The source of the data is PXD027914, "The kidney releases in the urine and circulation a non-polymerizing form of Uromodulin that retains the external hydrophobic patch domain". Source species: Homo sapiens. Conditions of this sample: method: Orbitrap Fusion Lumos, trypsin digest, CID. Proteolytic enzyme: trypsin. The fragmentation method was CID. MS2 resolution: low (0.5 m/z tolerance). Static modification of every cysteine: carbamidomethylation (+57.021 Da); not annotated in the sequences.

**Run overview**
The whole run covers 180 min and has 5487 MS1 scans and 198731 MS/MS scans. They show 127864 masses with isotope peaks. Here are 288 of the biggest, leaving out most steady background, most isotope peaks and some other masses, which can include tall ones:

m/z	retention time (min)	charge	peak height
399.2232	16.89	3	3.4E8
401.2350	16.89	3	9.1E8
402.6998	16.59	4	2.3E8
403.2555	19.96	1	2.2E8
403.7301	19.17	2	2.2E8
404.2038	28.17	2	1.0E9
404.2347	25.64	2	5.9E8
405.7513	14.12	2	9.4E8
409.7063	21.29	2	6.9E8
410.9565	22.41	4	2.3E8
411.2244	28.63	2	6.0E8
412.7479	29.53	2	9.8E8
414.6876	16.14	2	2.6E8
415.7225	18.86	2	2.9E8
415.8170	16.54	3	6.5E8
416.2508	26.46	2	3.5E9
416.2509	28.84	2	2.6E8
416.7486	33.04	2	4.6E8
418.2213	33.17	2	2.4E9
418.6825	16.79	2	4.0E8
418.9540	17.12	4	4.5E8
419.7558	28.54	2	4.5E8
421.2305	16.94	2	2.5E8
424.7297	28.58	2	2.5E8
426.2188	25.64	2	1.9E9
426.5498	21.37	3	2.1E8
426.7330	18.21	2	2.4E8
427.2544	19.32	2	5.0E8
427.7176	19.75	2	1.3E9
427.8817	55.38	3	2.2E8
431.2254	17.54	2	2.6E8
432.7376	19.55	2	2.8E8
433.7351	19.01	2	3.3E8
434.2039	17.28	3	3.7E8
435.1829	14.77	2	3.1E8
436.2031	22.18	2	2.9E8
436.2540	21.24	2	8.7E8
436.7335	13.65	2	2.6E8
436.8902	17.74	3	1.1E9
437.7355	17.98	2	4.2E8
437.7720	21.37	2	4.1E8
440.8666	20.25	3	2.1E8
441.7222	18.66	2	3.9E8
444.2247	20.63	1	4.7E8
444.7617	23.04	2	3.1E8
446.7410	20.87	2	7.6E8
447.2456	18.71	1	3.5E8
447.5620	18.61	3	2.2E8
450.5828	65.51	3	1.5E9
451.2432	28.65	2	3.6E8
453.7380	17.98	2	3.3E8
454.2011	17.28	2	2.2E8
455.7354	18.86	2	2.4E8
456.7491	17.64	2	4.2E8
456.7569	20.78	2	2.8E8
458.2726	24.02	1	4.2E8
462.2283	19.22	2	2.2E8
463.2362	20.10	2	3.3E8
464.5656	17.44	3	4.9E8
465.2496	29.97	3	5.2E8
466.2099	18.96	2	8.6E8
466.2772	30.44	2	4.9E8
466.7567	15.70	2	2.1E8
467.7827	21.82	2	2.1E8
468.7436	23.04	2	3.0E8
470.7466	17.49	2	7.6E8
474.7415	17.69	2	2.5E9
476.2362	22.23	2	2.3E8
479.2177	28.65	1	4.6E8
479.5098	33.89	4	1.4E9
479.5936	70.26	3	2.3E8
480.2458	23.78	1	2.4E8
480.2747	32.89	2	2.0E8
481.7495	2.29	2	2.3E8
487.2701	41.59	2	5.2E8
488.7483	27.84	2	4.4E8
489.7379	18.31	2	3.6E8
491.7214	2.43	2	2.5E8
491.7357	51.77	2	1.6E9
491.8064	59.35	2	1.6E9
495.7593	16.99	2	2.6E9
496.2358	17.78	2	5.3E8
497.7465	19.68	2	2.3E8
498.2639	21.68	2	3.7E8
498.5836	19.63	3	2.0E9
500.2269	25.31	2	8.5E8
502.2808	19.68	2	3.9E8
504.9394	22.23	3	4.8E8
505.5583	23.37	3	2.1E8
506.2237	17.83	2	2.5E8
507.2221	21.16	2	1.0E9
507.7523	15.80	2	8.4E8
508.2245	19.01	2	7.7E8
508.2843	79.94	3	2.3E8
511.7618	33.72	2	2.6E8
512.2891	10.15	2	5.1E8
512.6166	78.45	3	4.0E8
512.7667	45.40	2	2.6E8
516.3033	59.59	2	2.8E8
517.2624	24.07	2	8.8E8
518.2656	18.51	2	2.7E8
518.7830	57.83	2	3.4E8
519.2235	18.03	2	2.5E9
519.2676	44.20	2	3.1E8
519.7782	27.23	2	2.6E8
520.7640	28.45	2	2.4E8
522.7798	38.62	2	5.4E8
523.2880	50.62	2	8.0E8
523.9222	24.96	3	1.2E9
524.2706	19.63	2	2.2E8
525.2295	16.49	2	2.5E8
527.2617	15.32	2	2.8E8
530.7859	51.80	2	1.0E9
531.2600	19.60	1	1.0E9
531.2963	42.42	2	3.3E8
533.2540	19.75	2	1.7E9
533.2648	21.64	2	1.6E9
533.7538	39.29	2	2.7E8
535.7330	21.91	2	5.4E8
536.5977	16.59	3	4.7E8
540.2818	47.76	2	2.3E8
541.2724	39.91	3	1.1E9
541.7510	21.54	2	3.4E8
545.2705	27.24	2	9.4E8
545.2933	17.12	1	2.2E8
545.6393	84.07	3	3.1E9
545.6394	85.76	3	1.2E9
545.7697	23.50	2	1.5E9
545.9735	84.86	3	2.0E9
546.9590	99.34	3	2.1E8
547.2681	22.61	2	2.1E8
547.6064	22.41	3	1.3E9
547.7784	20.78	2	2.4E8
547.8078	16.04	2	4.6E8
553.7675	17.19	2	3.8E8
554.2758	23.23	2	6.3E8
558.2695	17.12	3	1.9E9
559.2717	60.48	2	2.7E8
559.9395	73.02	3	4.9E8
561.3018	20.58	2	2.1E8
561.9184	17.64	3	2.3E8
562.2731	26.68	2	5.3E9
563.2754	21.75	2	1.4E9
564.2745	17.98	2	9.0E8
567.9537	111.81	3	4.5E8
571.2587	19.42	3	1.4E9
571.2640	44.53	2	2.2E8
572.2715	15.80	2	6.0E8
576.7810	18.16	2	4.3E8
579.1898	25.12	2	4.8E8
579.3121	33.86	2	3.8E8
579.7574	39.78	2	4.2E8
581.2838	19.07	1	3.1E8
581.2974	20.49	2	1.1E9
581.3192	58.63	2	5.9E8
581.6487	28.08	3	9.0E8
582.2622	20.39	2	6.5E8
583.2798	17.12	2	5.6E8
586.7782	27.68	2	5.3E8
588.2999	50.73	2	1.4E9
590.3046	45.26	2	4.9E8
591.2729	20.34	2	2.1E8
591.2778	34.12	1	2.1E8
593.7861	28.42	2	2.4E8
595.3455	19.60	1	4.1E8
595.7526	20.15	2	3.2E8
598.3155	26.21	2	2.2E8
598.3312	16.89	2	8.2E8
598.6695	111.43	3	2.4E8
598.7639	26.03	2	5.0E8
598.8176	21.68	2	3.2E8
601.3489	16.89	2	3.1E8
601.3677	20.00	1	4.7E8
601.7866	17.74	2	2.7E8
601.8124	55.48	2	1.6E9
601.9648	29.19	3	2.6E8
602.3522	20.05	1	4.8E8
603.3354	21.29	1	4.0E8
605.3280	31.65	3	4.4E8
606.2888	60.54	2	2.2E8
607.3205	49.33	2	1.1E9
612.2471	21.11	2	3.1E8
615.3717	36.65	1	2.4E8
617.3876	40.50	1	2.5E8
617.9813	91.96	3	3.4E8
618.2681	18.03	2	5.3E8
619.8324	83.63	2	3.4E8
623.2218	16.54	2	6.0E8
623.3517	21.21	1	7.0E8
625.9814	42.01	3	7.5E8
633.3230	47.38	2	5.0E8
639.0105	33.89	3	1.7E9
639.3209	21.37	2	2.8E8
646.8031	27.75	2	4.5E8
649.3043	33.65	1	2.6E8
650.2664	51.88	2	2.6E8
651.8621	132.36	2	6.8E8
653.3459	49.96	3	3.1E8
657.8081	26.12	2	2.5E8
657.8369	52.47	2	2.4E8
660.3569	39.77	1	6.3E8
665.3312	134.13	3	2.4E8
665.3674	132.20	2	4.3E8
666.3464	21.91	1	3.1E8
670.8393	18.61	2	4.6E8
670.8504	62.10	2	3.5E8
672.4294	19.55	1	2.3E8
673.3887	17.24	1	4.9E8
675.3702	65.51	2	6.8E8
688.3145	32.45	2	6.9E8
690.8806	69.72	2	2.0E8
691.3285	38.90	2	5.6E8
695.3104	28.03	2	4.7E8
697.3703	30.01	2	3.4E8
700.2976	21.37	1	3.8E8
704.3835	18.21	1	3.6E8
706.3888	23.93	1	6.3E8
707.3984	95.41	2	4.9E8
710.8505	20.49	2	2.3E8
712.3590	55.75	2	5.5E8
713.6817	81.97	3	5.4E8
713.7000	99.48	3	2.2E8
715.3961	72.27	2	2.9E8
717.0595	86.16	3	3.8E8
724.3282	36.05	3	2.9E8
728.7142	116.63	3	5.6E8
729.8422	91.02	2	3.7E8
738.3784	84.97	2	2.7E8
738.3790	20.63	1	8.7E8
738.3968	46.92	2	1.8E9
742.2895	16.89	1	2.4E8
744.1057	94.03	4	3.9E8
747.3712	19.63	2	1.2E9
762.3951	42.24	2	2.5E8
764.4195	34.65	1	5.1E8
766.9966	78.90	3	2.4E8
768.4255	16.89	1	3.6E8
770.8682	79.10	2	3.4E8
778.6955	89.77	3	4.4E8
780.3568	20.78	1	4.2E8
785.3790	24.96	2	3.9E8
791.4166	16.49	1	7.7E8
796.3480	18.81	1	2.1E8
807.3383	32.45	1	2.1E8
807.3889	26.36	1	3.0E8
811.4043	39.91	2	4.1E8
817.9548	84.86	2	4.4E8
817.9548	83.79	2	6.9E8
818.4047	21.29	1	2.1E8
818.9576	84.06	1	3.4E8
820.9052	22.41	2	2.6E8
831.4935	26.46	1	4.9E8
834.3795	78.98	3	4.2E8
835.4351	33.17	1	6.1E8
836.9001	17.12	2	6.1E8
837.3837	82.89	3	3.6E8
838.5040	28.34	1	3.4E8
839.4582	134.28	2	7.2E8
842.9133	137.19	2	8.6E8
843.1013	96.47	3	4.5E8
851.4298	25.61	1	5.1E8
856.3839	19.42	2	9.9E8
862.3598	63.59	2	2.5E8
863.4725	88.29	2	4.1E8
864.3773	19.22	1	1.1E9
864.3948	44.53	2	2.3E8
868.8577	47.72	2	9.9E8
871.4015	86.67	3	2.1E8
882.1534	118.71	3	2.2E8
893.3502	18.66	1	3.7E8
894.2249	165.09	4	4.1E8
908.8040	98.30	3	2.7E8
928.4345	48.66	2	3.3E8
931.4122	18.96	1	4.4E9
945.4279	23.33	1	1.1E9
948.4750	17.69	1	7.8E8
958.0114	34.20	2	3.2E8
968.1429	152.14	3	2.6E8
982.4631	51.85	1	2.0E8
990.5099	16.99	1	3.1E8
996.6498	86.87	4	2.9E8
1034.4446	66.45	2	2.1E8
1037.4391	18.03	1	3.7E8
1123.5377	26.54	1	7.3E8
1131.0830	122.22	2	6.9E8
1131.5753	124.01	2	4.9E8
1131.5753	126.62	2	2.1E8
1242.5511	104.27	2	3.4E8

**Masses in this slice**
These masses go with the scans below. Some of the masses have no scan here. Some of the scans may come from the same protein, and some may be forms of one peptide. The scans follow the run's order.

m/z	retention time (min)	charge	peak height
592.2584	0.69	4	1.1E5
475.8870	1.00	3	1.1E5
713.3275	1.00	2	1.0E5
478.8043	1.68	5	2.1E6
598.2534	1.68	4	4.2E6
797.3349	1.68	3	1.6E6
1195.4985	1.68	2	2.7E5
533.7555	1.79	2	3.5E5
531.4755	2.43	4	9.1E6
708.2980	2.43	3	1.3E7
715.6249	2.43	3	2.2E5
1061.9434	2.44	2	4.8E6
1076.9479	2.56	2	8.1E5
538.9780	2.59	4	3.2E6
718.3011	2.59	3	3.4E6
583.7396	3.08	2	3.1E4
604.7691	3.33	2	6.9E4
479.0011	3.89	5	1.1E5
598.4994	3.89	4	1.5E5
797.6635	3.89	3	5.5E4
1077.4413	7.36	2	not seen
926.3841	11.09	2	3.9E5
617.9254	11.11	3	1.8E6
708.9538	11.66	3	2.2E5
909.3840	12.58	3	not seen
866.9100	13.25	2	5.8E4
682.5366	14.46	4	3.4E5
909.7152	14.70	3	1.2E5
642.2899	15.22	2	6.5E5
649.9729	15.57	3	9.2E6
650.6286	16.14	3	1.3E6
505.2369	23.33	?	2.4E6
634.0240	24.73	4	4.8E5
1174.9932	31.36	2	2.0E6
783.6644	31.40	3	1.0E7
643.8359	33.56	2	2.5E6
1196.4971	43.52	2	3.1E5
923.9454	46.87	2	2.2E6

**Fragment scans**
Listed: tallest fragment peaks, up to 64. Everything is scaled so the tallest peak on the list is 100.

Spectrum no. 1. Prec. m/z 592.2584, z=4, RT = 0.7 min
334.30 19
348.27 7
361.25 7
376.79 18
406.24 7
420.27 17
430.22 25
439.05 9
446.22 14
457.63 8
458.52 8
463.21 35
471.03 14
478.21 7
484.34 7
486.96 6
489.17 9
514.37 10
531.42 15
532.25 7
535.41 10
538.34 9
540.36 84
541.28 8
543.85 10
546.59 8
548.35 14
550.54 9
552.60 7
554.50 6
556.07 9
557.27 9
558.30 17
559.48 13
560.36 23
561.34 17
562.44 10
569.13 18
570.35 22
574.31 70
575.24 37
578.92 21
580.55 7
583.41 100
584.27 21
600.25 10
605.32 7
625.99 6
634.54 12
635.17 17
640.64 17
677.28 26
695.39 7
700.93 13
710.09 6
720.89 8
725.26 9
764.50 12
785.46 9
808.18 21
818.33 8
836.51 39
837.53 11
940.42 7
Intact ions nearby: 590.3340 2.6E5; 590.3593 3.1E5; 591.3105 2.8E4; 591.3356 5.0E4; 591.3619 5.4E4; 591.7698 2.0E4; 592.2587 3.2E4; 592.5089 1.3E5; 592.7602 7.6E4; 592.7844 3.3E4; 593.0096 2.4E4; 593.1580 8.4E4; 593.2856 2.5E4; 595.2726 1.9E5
Rank 1: SRGEQHGSSSGSSSSYGQHGSGSR 99%
Fragment assignments:
* 540.36 = b5-H2O
* 836.51 = y18²⁺
* 463.21 = y5
* 677.28 = y14²⁺ or b6-H2O
* 430.22 = b4
* 808.18 = y17²⁺
* 376.79 = b7²⁺
* 558.30 = b5
* 420.27 = b8²⁺
* 764.50 = y16²⁺
* 600.25 = y6
* 785.46 = y8
* 541.28 = b5-H2O isotope
* 720.89 = y15²⁺
* 348.27 = b6²⁺
* 695.39 = b6
* 406.24 = y4
* 605.32 = y12²⁺
* 710.09 = b15²⁺

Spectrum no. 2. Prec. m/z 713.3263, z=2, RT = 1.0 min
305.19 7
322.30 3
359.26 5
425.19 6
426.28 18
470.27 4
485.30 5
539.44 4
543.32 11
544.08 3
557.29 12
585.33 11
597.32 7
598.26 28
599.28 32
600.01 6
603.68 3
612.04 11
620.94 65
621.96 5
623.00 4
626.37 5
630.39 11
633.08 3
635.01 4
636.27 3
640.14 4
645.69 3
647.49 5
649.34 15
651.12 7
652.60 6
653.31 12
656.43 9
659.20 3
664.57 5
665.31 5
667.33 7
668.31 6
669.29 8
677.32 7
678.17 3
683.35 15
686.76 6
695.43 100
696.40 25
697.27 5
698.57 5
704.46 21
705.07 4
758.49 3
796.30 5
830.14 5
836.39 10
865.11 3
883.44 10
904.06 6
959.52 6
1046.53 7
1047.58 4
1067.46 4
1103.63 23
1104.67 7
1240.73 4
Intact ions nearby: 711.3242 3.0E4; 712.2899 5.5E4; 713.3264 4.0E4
Rank 1: GQHGSGSGQSPSPSR 99%
Fragment assignments:
* 620.94 = y13²⁺
* 1103.63 = y12
* 704.46 = parent-H2O²⁺
* 612.04 = y13-H2O²⁺
* 543.32 = y5
* 630.39 = y6
* 883.44 = b10
* 1104.67 = y12 isotope
* 305.19 = b3-H2O
* 1046.53 = y11
* 959.52 = y10
* 796.30 = b9
* 359.26 = y3
* 1240.73 = y13
* 1067.46 = b12
* 1047.58 = y11 isotope
* 758.49 = y7

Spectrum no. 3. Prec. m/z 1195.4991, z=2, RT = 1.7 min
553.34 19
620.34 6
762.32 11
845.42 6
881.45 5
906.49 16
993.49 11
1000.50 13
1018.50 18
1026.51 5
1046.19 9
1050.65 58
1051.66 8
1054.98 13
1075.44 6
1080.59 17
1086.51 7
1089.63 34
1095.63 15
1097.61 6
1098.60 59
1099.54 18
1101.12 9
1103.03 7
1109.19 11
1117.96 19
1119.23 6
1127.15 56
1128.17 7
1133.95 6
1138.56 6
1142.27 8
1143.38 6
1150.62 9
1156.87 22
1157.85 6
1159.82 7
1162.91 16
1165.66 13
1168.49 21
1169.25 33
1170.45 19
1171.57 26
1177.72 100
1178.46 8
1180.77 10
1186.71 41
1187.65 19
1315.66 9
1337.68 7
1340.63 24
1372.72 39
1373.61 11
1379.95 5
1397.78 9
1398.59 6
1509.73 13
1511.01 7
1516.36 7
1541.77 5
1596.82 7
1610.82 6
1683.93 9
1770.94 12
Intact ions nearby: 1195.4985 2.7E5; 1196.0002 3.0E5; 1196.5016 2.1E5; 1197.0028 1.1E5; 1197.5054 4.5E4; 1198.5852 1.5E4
Rank 1: HGSGSGHSSSHGQHGSGSSYSYSR 99%
Fragment assignments:
* 1098.60 = y22²⁺
* 1050.65 = y10
* 1127.15 = y23²⁺
* 1186.71 = parent-H2O²⁺
* 1372.72 = y13
* 1089.63 = y22-H2O²⁺
* 1340.63 = b14
* 1187.65 = y11
* 1018.50 = b11
* 906.49 = y8
* 1054.98 = y21²⁺
* 1000.50 = b11-H2O
* 1509.73 = y14
* 1770.94 = y17
* 1373.61 = y13 isotope
* 762.32 = y6
* 993.49 = y9
* 1046.19 = y21-H2O²⁺
* 1315.66 = y12
* 1397.78 = b15
* 1683.93 = y16
* 1051.66 = y10 isotope
* 1596.82 = y15
* 620.34 = b7
* 1075.44 = b12
* 1398.59 = b15 isotope
* 1610.82 = b18-H2O
* 1026.51 = y20²⁺
* 881.45 = b10
* 1541.77 = b17

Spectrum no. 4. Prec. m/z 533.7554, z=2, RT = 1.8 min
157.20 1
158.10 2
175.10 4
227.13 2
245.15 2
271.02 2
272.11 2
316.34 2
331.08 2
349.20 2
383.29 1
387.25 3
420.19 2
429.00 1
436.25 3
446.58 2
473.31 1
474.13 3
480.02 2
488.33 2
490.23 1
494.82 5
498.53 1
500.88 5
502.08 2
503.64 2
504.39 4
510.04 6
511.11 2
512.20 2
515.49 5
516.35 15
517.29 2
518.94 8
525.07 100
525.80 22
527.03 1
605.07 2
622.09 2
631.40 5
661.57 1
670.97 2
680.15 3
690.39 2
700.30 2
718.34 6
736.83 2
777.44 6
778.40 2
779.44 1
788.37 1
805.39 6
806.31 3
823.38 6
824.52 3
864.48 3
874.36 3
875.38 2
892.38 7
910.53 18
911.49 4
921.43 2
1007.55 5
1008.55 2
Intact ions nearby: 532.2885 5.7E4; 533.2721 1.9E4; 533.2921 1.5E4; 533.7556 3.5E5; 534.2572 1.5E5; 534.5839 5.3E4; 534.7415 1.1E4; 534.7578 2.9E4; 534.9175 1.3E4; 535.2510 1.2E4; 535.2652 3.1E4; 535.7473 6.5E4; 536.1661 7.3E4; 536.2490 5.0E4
Rank 1: RSGSGWSSSR 99%
Fragment assignments:
* 525.07 = parent-H2O²⁺
* 910.53 = y9
* 718.34 = b7
* 823.38 = y8
* 777.44 = a8
* 631.40 = b6
* 911.49 = y9 isotope
* 175.10 = y1
* 824.52 = y8 isotope
* 436.25 = y4
* 864.48 = a9
* 874.36 = b9-H2O

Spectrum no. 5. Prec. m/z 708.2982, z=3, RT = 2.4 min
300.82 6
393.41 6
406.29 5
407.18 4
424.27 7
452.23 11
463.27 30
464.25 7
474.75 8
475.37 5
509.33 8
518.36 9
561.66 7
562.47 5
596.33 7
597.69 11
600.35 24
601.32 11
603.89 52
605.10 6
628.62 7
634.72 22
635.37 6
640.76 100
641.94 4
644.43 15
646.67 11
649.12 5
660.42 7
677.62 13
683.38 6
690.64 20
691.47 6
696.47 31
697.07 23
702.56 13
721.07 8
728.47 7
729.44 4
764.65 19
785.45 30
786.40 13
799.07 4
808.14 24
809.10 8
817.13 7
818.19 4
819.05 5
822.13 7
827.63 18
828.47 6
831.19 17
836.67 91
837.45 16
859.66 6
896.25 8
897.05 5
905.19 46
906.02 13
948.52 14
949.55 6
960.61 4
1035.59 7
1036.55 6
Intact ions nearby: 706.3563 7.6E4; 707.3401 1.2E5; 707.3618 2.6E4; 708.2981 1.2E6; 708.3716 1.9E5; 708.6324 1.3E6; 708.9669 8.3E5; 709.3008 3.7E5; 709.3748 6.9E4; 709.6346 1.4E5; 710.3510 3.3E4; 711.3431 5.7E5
Against scan 1, this peptide measures about 243.13 Da lighter. Shared peaks include scan 1's y4, y5, y6, y8, y15²⁺, y16²⁺, y17²⁺ and y18²⁺. Shifted by that mass: that scan's b6 to 452.23 (b4 here).
Rank 1: GEQHGSSSGSSSSYGQHGSGSR 99%
Fragment assignments:
* 836.67 = y18²⁺
* 603.89 = y19³⁺
* 905.19 = y19²⁺
* 785.45 = y8
* 463.27 = y5
* 808.14 = y17²⁺
* 600.35 = y6
* 764.65 = y16²⁺
* 831.19 = b17²⁺
* 948.52 = y9
* 677.62 = y14²⁺
* 702.56 = parent-H2O³⁺
* 786.40 = y8 isotope
* 452.23 = b4
* 646.67 = y20³⁺
* 601.32 = y6 isotope
* 518.36 = y10²⁺
* 474.75 = y9²⁺
* 509.33 = b5
* 721.07 = y15²⁺
* 464.25 = y5 isotope
* 728.47 = y7
* 596.33 = b6
* 424.27 = a4
* 1035.59 = y10
* 683.38 = b7
* 949.55 = y9 isotope
* 1036.55 = y10 isotope
* 406.29 = y4
* 729.44 = y7 isotope

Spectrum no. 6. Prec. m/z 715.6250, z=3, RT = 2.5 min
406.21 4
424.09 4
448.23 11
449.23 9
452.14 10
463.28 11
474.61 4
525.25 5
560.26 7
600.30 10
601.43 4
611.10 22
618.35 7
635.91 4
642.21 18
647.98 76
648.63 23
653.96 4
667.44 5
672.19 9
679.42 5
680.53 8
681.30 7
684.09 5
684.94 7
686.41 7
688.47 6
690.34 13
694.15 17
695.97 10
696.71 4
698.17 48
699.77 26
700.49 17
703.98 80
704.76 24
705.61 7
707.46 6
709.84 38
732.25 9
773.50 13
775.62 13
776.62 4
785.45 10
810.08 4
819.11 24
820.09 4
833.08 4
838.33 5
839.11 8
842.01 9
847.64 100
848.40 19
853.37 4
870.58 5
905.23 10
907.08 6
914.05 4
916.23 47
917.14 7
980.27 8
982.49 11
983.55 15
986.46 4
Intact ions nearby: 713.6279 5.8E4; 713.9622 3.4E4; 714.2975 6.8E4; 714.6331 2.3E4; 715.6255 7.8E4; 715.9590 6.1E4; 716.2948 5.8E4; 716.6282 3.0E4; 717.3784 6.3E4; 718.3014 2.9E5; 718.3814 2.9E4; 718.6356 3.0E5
Rank 1: no confident match

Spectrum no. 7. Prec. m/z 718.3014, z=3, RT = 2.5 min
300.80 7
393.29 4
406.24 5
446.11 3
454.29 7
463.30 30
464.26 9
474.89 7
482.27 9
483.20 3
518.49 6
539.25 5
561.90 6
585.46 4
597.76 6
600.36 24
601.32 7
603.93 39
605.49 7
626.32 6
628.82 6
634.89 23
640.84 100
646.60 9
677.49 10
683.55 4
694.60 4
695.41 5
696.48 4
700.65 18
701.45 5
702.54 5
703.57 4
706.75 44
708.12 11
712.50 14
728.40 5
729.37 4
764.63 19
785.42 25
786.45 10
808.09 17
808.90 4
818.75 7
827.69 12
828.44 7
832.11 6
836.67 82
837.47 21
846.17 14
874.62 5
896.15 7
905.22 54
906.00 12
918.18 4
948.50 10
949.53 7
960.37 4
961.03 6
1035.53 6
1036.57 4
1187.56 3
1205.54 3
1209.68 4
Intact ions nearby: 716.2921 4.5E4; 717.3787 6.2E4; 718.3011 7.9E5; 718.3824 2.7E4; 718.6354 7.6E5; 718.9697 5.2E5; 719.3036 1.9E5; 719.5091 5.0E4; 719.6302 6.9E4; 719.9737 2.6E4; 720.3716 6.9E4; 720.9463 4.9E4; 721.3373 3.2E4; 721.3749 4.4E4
Rank 1: SEQHGSSSGSSSSYGQHGSGSR 99%
Fragment assignments:
* 836.67 = y18²⁺
* 905.22 = y19²⁺
* 463.30 = y5
* 785.42 = y8
* 600.36 = y6
* 764.63 = y16²⁺
* 808.09 = y17²⁺
* 846.17 = b17²⁺
* 948.50 = y9
* 677.49 = y14²⁺
* 786.45 = y8 isotope
* 482.27 = b4
* 646.60 = y20³⁺
* 601.32 = y6 isotope
* 605.49 = y12²⁺
* 949.53 = y9 isotope
* 454.29 = a4
* 300.80 = y6²⁺
* 1035.53 = y10
* 561.90 = y11²⁺
* 626.32 = b6
* 695.41 = b7-H2O
* 406.24 = y4
* 874.62 = b18²⁺
* 728.40 = y7
* 539.25 = b5
* 393.29 = y8²⁺
* 1036.57 = y10 isotope
* 1209.68 = y12
* 1187.56 = b13-H2O
* 1205.54 = b13
* 483.20 = b4 isotope

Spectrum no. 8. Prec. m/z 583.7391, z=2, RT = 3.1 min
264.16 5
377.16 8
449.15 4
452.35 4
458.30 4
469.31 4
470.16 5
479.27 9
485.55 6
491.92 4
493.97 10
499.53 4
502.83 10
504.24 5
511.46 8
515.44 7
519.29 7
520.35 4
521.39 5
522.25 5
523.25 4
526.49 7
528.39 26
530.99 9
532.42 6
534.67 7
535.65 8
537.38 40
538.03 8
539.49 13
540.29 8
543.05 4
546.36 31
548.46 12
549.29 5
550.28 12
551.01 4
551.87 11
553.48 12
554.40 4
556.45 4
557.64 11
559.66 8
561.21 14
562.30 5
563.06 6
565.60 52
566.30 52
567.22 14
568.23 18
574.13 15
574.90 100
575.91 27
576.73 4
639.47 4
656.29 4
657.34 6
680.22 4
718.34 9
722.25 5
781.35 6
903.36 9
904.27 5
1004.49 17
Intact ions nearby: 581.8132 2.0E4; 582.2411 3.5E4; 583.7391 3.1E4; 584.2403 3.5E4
Rank 1: GHYESGSGQTSG 98%
Fragment assignments:
* 574.90 = parent-H2O²⁺
* 1004.49 = b10
* 574.13 = b5
* 502.83 = b10²⁺
* 718.34 = b7
* 903.36 = b9
* 519.29 = y6-NH3
* 904.27 = b9 isotope
* 264.16 = y3
* 469.31 = b4-H2O
* 449.15 = y5
* 680.22 = y8

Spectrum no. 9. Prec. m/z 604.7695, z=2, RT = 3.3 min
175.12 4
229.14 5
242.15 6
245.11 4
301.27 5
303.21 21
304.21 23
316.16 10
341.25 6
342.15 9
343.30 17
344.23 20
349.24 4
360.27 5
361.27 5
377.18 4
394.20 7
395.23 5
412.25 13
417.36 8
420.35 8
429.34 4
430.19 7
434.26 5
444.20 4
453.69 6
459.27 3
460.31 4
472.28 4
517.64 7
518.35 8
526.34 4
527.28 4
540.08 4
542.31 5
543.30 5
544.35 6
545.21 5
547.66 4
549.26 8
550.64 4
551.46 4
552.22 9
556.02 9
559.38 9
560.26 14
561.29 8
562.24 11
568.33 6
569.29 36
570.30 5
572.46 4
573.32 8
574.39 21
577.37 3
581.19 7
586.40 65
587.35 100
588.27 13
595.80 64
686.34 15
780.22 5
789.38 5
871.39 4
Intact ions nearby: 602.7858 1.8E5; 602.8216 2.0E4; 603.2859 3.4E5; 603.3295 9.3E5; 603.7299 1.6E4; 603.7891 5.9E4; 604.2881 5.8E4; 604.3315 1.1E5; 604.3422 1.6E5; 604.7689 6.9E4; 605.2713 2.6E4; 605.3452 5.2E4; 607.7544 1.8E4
Rank 1: SSYGQHESASR 99%
Fragment assignments:
* 595.80 = parent-H2O²⁺
* 686.34 = y6
* 316.16 = y3-NH3
* 552.22 = y10-H2O²⁺
* 549.26 = y5
* 420.35 = y4
* 789.38 = b7
* 871.39 = y8
* 377.18 = b4-H2O
* 245.11 = y2-NH3

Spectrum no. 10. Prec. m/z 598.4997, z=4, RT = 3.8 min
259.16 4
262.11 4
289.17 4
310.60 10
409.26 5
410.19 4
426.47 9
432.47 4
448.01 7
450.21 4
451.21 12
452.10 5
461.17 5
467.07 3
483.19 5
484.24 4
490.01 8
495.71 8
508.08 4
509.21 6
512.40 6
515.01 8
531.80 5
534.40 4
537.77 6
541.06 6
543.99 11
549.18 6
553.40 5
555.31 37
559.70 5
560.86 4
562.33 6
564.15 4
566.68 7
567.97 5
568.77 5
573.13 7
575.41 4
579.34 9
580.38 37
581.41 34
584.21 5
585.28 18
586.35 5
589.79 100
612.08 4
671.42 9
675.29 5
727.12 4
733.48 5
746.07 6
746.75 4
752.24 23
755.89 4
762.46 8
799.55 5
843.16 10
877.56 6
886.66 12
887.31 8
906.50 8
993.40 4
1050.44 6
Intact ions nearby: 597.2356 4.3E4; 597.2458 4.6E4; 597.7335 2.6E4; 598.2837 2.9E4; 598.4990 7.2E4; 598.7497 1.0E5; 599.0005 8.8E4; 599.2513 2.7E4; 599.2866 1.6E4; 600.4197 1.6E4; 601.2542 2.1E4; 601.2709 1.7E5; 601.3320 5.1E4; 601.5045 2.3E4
Against scan 3, this peptide measures about 0.99 Da heavier. Recurring here: scan 3's y6, y8, y9 and y10.
Rank 1: HGSGSGHSSSHGQ[+0.9840]HGSGSSYSYSR 95%
Fragment assignments:
* 752.24 = y23³⁺
* 886.66 = y17²⁺
* 543.99 = b18³⁺
* 843.16 = y16²⁺
* 310.60 = b7²⁺
* 426.47 = b5
* 671.42 = b14²⁺
* 906.50 = y8
* 762.46 = y6
* 1050.44 = y10
* 512.40 = y4
* 675.29 = y5
* 483.19 = b6
* 799.55 = y15²⁺
* 993.40 = y9
* 755.89 = y14²⁺
* 262.11 = y2

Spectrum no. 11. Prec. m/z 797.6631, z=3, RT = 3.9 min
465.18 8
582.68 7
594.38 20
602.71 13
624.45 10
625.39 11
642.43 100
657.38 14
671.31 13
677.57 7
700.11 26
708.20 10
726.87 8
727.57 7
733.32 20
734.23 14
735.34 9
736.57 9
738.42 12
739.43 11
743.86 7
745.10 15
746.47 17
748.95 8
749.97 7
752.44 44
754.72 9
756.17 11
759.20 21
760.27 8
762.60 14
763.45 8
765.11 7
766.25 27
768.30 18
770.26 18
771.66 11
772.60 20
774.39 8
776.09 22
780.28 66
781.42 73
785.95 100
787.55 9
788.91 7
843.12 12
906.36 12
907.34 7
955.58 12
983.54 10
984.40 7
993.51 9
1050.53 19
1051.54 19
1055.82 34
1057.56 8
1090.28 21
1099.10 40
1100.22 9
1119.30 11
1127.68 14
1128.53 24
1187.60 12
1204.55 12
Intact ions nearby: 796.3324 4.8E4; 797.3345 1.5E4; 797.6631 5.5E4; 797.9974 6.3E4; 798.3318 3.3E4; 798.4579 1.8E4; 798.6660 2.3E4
Same neutral mass as scan 10, at another charge and at about the same time. The peaks in common include scan 10's b14²⁺, y8, y9, y10, y14²⁺, y16²⁺ and y23³⁺.
Rank 1: HGSGSGHSSSHGQ[+0.9840]HGSGSSYSYSR 90%
Fragment assignments:
* 752.44 = y23³⁺
* 1099.10 = y22²⁺
* 1055.82 = y21²⁺
* 700.11 = b15²⁺
* 1050.53 = y10
* 1127.68 = y23²⁺
* 671.31 = b14²⁺
* 602.71 = b13²⁺
* 843.12 = y16²⁺
* 1204.55 = b13
* 906.36 = y8
* 1187.60 = y11
* 756.17 = y14²⁺
* 983.54 = y19²⁺
* 993.51 = y9
* 465.18 = b6-H2O
* 907.34 = y8 isotope

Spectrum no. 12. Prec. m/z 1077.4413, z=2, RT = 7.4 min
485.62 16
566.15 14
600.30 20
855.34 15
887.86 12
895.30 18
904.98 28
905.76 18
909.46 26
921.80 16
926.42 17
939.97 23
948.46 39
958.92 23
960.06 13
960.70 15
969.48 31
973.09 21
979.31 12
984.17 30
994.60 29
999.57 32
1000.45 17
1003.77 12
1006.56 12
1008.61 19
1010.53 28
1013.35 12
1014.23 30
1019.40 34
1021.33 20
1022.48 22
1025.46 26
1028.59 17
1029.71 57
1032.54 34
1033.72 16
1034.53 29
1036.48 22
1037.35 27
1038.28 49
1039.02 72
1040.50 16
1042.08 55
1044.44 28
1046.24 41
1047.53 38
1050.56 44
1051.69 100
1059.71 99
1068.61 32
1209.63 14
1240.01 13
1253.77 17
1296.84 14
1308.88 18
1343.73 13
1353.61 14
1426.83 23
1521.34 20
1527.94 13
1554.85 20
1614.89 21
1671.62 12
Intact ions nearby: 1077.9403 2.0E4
Compared with scan 7, the neutral mass is about 0.99 Da heavier. Shared peaks include that scan's y6, y9, y12 and y19²⁺.
Rank 1: SEQ[+0.9840]HGSSSGSSSSYGQHGSGSR 98%
Fragment assignments:
* 948.46 = y9
* 1032.54 = b11
* 1068.61 = parent-H2O²⁺
* 969.48 = y20²⁺
* 1014.23 = b11-H2O
* 904.98 = y19²⁺
* 1614.89 = y17
* 600.30 = y6
* 1033.72 = b11 isotope
* 1209.63 = y12
* 1353.61 = y14
* 1671.62 = y18

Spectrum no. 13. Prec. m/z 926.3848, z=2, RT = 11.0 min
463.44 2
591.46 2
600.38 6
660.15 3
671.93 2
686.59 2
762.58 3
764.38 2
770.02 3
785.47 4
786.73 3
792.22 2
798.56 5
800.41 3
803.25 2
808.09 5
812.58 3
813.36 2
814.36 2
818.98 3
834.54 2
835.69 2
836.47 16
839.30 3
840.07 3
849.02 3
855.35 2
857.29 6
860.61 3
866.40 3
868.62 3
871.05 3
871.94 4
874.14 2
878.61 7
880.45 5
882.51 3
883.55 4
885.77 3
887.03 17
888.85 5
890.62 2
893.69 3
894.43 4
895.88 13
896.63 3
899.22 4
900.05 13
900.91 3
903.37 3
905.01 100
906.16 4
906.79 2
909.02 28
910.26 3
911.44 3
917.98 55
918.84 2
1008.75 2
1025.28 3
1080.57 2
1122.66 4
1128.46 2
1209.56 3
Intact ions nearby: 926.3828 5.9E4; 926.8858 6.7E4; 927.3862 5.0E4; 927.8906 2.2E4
Against scan 5, this peptide measures about 271.12 Da lighter. Shared peaks include scan 5's y5, y6, y8 and y18²⁺.
Rank 1: [+43.0058]-HGSSSGSSSSYGQHGSGSR 85% / something unlisted 15%
Fragment assignments:
* 836.47 = y18²⁺
* 600.38 = y6
* 1122.66 = y11
* 785.47 = y8
* 1209.56 = y12
* 463.44 = y5

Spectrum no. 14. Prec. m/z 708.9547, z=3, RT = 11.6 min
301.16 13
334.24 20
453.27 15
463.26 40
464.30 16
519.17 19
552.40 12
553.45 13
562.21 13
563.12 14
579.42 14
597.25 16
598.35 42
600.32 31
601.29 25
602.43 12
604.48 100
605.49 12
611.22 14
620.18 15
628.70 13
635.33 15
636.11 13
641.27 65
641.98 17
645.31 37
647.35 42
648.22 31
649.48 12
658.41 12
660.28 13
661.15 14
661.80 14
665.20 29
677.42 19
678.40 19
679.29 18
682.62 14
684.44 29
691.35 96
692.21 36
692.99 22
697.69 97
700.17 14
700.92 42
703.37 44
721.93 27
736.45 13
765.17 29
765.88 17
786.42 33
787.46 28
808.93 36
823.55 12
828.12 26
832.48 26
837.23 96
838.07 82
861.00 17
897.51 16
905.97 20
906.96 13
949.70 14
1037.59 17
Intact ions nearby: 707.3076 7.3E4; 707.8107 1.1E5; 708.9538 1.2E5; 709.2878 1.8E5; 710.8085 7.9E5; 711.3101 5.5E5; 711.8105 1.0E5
Rank 1: no reliable match

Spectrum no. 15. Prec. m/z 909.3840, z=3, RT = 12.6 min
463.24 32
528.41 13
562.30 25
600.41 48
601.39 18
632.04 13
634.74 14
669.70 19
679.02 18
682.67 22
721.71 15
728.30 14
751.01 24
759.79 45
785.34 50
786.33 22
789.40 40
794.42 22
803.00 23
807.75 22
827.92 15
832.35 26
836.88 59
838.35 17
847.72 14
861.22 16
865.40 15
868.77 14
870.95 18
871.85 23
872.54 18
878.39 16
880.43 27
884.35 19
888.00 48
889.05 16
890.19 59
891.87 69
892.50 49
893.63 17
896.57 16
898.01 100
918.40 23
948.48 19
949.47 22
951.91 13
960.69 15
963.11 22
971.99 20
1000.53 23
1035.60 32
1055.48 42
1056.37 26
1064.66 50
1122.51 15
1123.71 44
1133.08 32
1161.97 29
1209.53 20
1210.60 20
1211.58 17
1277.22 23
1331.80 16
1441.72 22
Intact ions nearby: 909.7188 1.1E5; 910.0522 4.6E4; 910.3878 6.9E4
Against scan 1, the neutral mass is about 360.13 Da heavier. Shared peaks include scan 1's y5, y6, y8 and y17²⁺. Shifted by that mass, divided by the ion's charge: that scan's b5 to 918.40 (b9 here), b6 to 1055.48 (b10 here), b6²⁺ to 528.41 (b10²⁺ here), b15²⁺ to 890.19 (b19²⁺ here).
Rank 1: SGQSSRGEQ[+0.9840]HGSSSGSSSSYGQHGSGSR 65% / SGQ[+0.9840]SSRGEQHGSSSGSSSSYGQHGSGSR 20% / something unlisted 15%
Fragment assignments for the leading candidate:
* 890.19 = b19²⁺
* 785.34 = y8
* 600.41 = y6
* 759.79 = b16²⁺
* 1123.71 = b23-H2O²⁺
* 1055.48 = b10
* 789.40 = b8
* 463.24 = y5
* 1035.60 = y10
* 1056.37 = b10 isotope
* 918.40 = b9
* 803.00 = b17²⁺
* 786.33 = y8 isotope
* 807.75 = y17²⁺
* 1209.53 = y12
* 948.48 = y9
* 601.39 = y6 isotope
* 1122.51 = y11
* 728.30 = y7
* 528.41 = b10²⁺

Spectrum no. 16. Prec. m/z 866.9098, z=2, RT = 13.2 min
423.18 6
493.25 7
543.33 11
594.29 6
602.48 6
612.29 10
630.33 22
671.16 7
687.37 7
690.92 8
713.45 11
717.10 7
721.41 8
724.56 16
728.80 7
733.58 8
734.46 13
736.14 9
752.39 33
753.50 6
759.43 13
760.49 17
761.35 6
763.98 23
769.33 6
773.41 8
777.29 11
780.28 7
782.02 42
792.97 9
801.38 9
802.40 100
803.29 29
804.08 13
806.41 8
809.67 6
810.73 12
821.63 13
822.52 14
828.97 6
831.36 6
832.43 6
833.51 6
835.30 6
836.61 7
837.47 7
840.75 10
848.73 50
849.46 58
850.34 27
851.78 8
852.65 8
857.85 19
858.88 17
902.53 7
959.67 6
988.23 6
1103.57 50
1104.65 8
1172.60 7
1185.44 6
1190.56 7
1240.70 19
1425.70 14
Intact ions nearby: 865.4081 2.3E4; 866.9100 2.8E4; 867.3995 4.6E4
Compared with scan 2, this peptide measures about 307.17 Da heavier. The peaks in common include that scan's y5, y12 and y13. Shifted by that mass: scan 2's b10 to 1190.56 (b13 here).
Rank 1: LGHGQHGSGSGQSPSPSR 99%
Fragment assignments:
* 1103.57 = y12
* 782.02 = y16²⁺
* 630.33 = y6 or b6
* 857.85 = parent-H2O²⁺
* 1240.70 = y13
* 1425.70 = y15
* 810.73 = y17²⁺
* 713.45 = y15²⁺
* 543.33 = y5
* 801.38 = y17-H2O²⁺
* 1104.65 = y12 isotope
* 902.53 = y9
* 493.25 = b5
* 687.37 = b7
* 1190.56 = b13
* 1172.60 = b13-H2O
* 831.36 = b9
* 602.48 = a6

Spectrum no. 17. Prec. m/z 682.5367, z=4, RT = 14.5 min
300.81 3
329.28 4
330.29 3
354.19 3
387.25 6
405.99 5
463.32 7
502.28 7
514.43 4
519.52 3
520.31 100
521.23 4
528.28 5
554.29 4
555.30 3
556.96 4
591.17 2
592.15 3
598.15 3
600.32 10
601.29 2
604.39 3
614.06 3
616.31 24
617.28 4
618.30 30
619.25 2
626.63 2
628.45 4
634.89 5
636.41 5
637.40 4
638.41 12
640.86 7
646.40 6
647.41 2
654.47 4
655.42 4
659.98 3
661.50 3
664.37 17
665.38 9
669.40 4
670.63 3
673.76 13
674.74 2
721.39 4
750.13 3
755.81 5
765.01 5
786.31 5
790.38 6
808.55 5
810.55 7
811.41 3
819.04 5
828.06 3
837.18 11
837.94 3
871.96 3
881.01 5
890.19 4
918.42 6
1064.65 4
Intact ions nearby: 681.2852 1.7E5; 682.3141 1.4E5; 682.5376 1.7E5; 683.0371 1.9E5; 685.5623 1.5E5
Compared with scan 1, the neutral mass is about 361.11 Da heavier. Shared peaks include that scan's y5, y6 and y15²⁺.
Rank 1: SGQ[+0.9840]SSRGEQHGSSSGSSSSYGQ[+0.9840]HGSGSR 75% / SGQSSRGEQ[+0.9840]HGSSSGSSSSYGQ[+0.9840]HGSGSR 15% / something unlisted 10%
Fragment assignments for the leading candidate:
* 837.18 = y18²⁺
* 600.32 = y6
* 463.32 = y5
* 790.38 = b8
* 918.42 = b9
* 786.31 = y8
* 721.39 = y15²⁺
* 604.39 = b6
* 601.29 = y6 isotope

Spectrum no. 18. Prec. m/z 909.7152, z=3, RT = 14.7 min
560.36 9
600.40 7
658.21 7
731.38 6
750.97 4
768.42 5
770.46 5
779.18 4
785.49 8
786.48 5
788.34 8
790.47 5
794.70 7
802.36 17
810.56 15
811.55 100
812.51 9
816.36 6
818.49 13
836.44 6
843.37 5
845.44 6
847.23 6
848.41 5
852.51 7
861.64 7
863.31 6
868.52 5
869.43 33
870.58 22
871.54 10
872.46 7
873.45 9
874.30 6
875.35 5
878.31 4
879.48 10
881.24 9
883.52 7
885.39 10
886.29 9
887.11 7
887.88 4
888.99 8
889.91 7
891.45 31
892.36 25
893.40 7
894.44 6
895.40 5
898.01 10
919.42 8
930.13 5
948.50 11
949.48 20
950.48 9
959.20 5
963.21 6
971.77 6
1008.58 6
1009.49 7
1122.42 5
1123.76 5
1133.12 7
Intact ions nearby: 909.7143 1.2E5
Against scan 1, this peptide measures about 361.12 Da heavier. Recurring here: that scan's y6, y8 and y18²⁺. Shifted by that mass: that scan's b5 to 919.42 (b9 here).
Rank 1: SGQ[+0.9840]SSRGEQ[+0.9840]HGSSSGSSSSYGQHGSGSR 50% / SGQ[+0.9840]SSRGEQHGSSSGSSSSYGQHGSGSR with an M+1 precursor 10% / something unlisted 40%
Fragment assignments for the leading candidate:
* 891.45 = a9
* 948.50 = y9
* 919.42 = b9
* 785.49 = y8
* 600.40 = y6
* 836.44 = y18²⁺
* 790.47 = b8
* 786.48 = y8 isotope
* 1122.42 = y11

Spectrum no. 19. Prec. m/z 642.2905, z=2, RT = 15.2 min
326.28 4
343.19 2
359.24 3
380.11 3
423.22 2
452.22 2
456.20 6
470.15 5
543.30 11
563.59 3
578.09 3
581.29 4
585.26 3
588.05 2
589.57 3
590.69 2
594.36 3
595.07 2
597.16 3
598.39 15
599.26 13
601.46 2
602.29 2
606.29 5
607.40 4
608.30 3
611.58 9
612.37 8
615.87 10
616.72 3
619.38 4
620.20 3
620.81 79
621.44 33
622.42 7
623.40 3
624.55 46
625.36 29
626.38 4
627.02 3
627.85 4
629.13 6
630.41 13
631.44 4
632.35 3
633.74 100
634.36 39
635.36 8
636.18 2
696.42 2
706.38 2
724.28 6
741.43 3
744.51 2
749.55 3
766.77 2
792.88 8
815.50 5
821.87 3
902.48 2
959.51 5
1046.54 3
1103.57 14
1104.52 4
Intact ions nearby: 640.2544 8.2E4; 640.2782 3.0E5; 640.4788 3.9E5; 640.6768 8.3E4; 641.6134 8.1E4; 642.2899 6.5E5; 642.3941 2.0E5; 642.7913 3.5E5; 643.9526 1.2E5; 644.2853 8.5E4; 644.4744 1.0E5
Against scan 2, this peptide measures about 142.07 Da lighter. Shared peaks include that scan's y3, y5, y6, y10, y11 and y12.
Rank 1: [+43.0058]-HGSGSGQSPSPSR 85% / something unlisted 15%
Fragment assignments:
* 633.74 = parent-H2O²⁺
* 1103.57 = y12
* 630.41 = y6
* 543.30 = y5
* 724.28 = b8-NH3
* 815.50 = y8
* 959.51 = y10
* 1104.52 = y12 isotope
* 631.44 = y6 isotope
* 1046.54 = y11
* 359.24 = y3
* 902.48 = y9

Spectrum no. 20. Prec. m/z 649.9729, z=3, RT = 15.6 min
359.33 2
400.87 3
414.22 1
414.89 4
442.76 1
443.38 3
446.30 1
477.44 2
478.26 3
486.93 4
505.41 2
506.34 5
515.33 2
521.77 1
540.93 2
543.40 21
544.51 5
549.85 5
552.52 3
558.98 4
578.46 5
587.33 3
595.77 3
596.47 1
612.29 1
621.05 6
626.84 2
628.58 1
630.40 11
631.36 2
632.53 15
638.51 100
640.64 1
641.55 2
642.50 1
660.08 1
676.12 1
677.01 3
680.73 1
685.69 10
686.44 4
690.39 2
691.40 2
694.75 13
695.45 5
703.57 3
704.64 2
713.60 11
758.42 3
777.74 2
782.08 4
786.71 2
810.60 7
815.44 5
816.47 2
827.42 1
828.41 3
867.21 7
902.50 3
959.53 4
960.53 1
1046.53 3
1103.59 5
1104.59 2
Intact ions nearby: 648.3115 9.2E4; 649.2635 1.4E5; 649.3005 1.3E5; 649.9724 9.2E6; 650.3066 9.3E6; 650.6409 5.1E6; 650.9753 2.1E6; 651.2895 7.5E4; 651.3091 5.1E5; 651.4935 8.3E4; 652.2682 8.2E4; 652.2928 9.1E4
Relative to scan 16, the neutral mass is about 215.09 Da heavier. Recurring here: that scan's y5, y12, y15²⁺, y16²⁺ and y17²⁺.
Rank 1: QSLGHGQHGSGSGQSPSPSR 99%
Fragment assignments:
* 543.40 = y5
* 694.75 = b15-H2O²⁺ or b15-NH3²⁺
* 630.40 = y6
* 713.60 = y15²⁺
* 810.60 = y17²⁺
* 867.21 = y18²⁺
* 621.05 = y13²⁺
* 815.44 = y8
* 544.51 = y5 isotope
* 506.34 = b5-NH3
* 1103.59 = y12
* 959.53 = y10
* 782.08 = y16²⁺
* 828.41 = b8-NH3
* 552.52 = y12²⁺
* 703.57 = b15²⁺
* 758.42 = y7
* 595.77 = b13²⁺
* 691.40 = b7-NH3
* 631.36 = y6 isotope
* 1104.59 = y12 isotope
* 816.47 = y8 isotope
* 960.53 = y10 isotope

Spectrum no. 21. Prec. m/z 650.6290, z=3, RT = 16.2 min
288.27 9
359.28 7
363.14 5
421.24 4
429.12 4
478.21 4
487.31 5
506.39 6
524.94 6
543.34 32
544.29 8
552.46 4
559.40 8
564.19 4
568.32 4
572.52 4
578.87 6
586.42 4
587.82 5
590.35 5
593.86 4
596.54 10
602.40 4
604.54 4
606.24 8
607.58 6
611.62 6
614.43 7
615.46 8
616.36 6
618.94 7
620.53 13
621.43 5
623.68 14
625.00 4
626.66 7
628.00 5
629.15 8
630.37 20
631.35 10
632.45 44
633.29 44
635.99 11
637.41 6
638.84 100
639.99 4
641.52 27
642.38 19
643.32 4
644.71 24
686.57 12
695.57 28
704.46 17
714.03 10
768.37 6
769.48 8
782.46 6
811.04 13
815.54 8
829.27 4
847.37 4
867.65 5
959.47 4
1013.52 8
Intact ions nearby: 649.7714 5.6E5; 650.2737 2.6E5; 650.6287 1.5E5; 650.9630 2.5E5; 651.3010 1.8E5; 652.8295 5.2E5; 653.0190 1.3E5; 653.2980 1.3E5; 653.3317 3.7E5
Compared with scan 20, this peptide measures about 1.97 Da heavier. Shared peaks include that scan's y6, y8, y10, y12²⁺, y15²⁺, y16²⁺, y17²⁺ and y18²⁺.
Rank 1: Q[+0.9840]SLGHGQ[+0.9840]HGSGSGQSPSPSR 95%
Fragment assignments:
* 543.34 = y5
* 695.57 = b15-H2O²⁺
* 644.71 = parent-H2O³⁺
* 630.37 = y6
* 704.46 = b15²⁺
* 811.04 = y17²⁺
* 631.35 = y6 isotope
* 714.03 = y15²⁺
* 544.29 = y5 isotope
* 815.54 = y8
* 359.28 = y3
* 782.46 = y16²⁺
* 524.94 = b11²⁺
* 867.65 = y18²⁺
* 959.47 = y10
* 552.46 = y12²⁺
* 568.32 = b12²⁺
* 847.37 = b8

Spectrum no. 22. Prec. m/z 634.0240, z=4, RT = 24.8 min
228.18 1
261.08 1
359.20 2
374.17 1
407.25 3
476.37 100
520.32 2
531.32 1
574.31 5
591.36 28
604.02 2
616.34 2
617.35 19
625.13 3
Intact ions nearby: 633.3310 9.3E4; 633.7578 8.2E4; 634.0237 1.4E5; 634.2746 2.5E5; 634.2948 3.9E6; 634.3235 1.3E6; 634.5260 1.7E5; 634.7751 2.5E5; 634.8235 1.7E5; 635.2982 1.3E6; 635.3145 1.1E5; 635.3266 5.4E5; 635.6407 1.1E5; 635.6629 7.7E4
Rank 1: GRHGSGSGQ[+0.9840]SSSYGPYGSGSGWSSSR 40% / GR[+0.9840]HGSGSGQSSSYGPYGSGSGWSSSR 5% / something unlisted 55%
Fragment assignments for the leading candidate:
* 625.13 = b13²⁺

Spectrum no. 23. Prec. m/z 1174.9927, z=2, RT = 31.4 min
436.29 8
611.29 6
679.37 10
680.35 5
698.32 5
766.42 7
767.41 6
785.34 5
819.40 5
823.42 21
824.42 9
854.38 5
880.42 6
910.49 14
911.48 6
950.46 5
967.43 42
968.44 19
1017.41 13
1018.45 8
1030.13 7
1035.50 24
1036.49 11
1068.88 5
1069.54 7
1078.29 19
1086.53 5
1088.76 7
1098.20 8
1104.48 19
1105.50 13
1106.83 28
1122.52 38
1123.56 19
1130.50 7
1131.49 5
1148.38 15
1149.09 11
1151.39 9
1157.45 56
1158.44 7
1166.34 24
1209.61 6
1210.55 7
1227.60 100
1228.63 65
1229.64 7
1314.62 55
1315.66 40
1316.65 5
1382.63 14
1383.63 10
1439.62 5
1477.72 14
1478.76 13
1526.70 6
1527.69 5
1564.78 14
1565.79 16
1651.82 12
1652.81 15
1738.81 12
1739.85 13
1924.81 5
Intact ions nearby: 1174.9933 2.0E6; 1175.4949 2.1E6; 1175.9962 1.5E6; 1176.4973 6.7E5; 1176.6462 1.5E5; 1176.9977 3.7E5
Rank 1: HGSGSGQSSSYSPYGSGSGWSSSR 99%
Fragment assignments:
* 1227.60 = y12
* 1228.63 = y12 isotope
* 1314.62 = y13
* 967.43 = y10
* 1315.66 = y13 isotope
* 1122.52 = b12
* 1106.83 = y23²⁺
* 1035.50 = b11
* 1166.34 = parent-H2O²⁺
* 823.42 = y8
* 1123.56 = b12 isotope
* 968.44 = y10 isotope
* 1078.29 = y22²⁺
* 1104.48 = b12-H2O
* 1565.79 = b17-H2O
* 1652.81 = b18-H2O
* 1382.63 = b14
* 1477.72 = y14
* 910.49 = y9
* 1564.78 = y15
* 1739.85 = y17 isotope
* 1478.76 = y14 isotope
* 1017.41 = b11-H2O
* 1738.81 = y17
* 1651.82 = y16
* 1036.49 = b11 isotope
* 679.37 = y6
* 1383.63 = b14 isotope
* 824.42 = y8 isotope
* 436.29 = y4
* 1130.50 = y11
* 1210.55 = y12-NH3
* 766.42 = y7
* 611.29 = b7
* 1209.61 = y12-H2O
* 911.48 = y9 isotope
* 1526.70 = b16
* 854.38 = b10-H2O
* 698.32 = b8
* 950.46 = y10-NH3
* 1131.49 = y11 isotope
* 1439.62 = b15
* 785.34 = b9
* 1527.69 = b16 isotope

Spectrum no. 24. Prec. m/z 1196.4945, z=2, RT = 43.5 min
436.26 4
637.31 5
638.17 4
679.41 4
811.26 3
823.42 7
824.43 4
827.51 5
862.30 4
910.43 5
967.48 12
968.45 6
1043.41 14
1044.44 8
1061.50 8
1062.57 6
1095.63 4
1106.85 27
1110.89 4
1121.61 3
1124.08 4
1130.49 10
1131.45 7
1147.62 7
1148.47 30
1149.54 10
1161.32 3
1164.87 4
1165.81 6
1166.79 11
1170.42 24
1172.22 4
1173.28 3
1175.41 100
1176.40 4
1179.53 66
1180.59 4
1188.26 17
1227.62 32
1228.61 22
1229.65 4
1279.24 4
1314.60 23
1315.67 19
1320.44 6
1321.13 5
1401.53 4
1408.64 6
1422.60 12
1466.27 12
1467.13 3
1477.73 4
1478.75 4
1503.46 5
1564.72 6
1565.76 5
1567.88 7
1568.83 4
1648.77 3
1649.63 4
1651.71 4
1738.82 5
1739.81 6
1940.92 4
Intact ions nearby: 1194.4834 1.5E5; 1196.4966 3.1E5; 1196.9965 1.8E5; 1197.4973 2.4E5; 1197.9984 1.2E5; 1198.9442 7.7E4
Relative to scan 23, this peptide measures about 43.00 Da heavier. Shared peaks include scan 23's y11, y12, y13, y14, y15, y16, y17 and y23²⁺.
Rank 1: [+43.0058]-HGSGSGQSSSYSPYGSGSGWSSSR 85% / something unlisted 15%
Fragment assignments:
* 1227.62 = y12
* 1148.47 = b12-NH3
* 1106.85 = y23²⁺
* 1314.60 = y13
* 1228.61 = y12 isotope
* 1315.67 = y13 isotope
* 1188.26 = parent-NH3²⁺
* 967.48 = y10
* 1149.54 = b12-NH3 isotope
* 1130.49 = y11
* 1061.50 = b11-NH3
* 823.42 = y8
* 1147.62 = b12-H2O
* 1131.45 = y11 isotope
* 968.45 = y10 isotope
* 1564.72 = y15
* 1408.64 = b14-NH3
* 1062.57 = b11-NH3 isotope
* 910.43 = y9
* 1565.76 = y15 isotope
* 1738.82 = y17
* 637.31 = b7-NH3
* 1477.73 = y14
* 436.26 = y4
* 679.41 = y6
* 1651.71 = y16
* 824.43 = y8 isotope
* 1478.75 = y14 isotope
* 811.26 = b9-NH3

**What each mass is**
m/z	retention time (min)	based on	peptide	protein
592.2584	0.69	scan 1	SRGEQHGSSSGSSSSYGQHGSGSR	HRNR, a contaminant
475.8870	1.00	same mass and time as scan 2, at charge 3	GQHGSGSGQSPSPSR	HRNR, a contaminant
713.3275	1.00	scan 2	GQHGSGSGQSPSPSR	HRNR, a contaminant
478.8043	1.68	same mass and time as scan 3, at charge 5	HGSGSGHSSSHGQHGSGSSYSYSR	HRNR, a contaminant
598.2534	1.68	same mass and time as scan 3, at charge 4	HGSGSGHSSSHGQHGSGSSYSYSR	HRNR, a contaminant
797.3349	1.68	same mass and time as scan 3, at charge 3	HGSGSGHSSSHGQHGSGSSYSYSR	HRNR, a contaminant
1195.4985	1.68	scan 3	HGSGSGHSSSHGQHGSGSSYSYSR	HRNR, a contaminant
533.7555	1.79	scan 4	RSGSGWSSSR	HRNR, a contaminant
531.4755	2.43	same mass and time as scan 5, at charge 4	GEQHGSSSGSSSSYGQHGSGSR	HRNR, a contaminant
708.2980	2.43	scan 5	GEQHGSSSGSSSSYGQHGSGSR	HRNR, a contaminant
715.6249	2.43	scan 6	not assigned	-
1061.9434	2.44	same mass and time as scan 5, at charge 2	GEQHGSSSGSSSSYGQHGSGSR	HRNR, a contaminant
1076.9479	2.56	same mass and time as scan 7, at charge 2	SEQHGSSSGSSSSYGQHGSGSR	HRNR, a contaminant
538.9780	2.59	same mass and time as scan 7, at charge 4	SEQHGSSSGSSSSYGQHGSGSR	HRNR, a contaminant
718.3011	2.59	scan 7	SEQHGSSSGSSSSYGQHGSGSR	HRNR, a contaminant
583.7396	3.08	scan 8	GHYESGSGQTSG	HRNR, a contaminant
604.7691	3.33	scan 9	SSYGQHESASR	HRNR, a contaminant
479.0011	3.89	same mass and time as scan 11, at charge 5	HGSGSGHSSSHGQ[+0.9840]HGSGSSYSYSR	HRNR, a contaminant
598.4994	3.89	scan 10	HGSGSGHSSSHGQ[+0.9840]HGSGSSYSYSR	HRNR, a contaminant
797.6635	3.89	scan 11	HGSGSGHSSSHGQ[+0.9840]HGSGSSYSYSR	HRNR, a contaminant
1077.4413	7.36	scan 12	SEQ[+0.9840]HGSSSGSSSSYGQHGSGSR	HRNR, a contaminant
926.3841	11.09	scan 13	[+43.0058]-HGSSSGSSSSYGQHGSGSR	HRNR, a contaminant
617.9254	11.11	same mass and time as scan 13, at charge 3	[+43.0058]-HGSSSGSSSSYGQHGSGSR	HRNR, a contaminant
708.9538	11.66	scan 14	not assigned	-
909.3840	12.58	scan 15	SGQSSRGEQ[+0.9840]HGSSSGSSSSYGQHGSGSR (site uncertain)	HRNR, a contaminant
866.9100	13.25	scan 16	LGHGQHGSGSGQSPSPSR	HRNR, a contaminant
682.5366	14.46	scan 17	SGQ[+0.9840]SSRGEQHGSSSGSSSSYGQ[+0.9840]HGSGSR (site uncertain)	HRNR, a contaminant
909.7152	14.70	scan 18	SGQ[+0.9840]SSRGEQ[+0.9840]HGSSSGSSSSYGQHGSGSR (uncertain)	HRNR, a contaminant, if the peptide is right
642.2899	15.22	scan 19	[+43.0058]-HGSGSGQSPSPSR	HRNR, a contaminant
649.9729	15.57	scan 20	QSLGHGQHGSGSGQSPSPSR	HRNR, a contaminant
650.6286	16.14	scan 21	Q[+0.9840]SLGHGQ[+0.9840]HGSGSGQSPSPSR	HRNR, a contaminant
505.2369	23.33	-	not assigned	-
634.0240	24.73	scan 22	GRHGSGSGQ[+0.9840]SSSYGPYGSGSGWSSSR (only a guess)	HRNR, a contaminant, if the peptide is right
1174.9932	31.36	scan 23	HGSGSGQSSSYSPYGSGSGWSSSR	HRNR, a contaminant
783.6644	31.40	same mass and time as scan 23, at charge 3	HGSGSGQSSSYSPYGSGSGWSSSR	HRNR, a contaminant
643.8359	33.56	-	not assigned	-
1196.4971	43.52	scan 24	[+43.0058]-HGSGSGQSSSYSPYGSGSGWSSSR	HRNR, a contaminant
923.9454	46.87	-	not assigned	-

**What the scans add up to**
- Scans 1, 2, 3, 4, 5, 7, 8, 9, 10, 11, 12, 13, 15, 16, 17, 19, 20, 21, 23 and 24: 14 peptides of Hornerin (HRNR, Q86YZ3), a common contaminant. These scans cover residues 312-347, 398-408, 533-545, 970-1011, 1028-1037, 1484-1507 and 1904-1931 of its 2850 residues. Scans 18 and 22 may belong here too.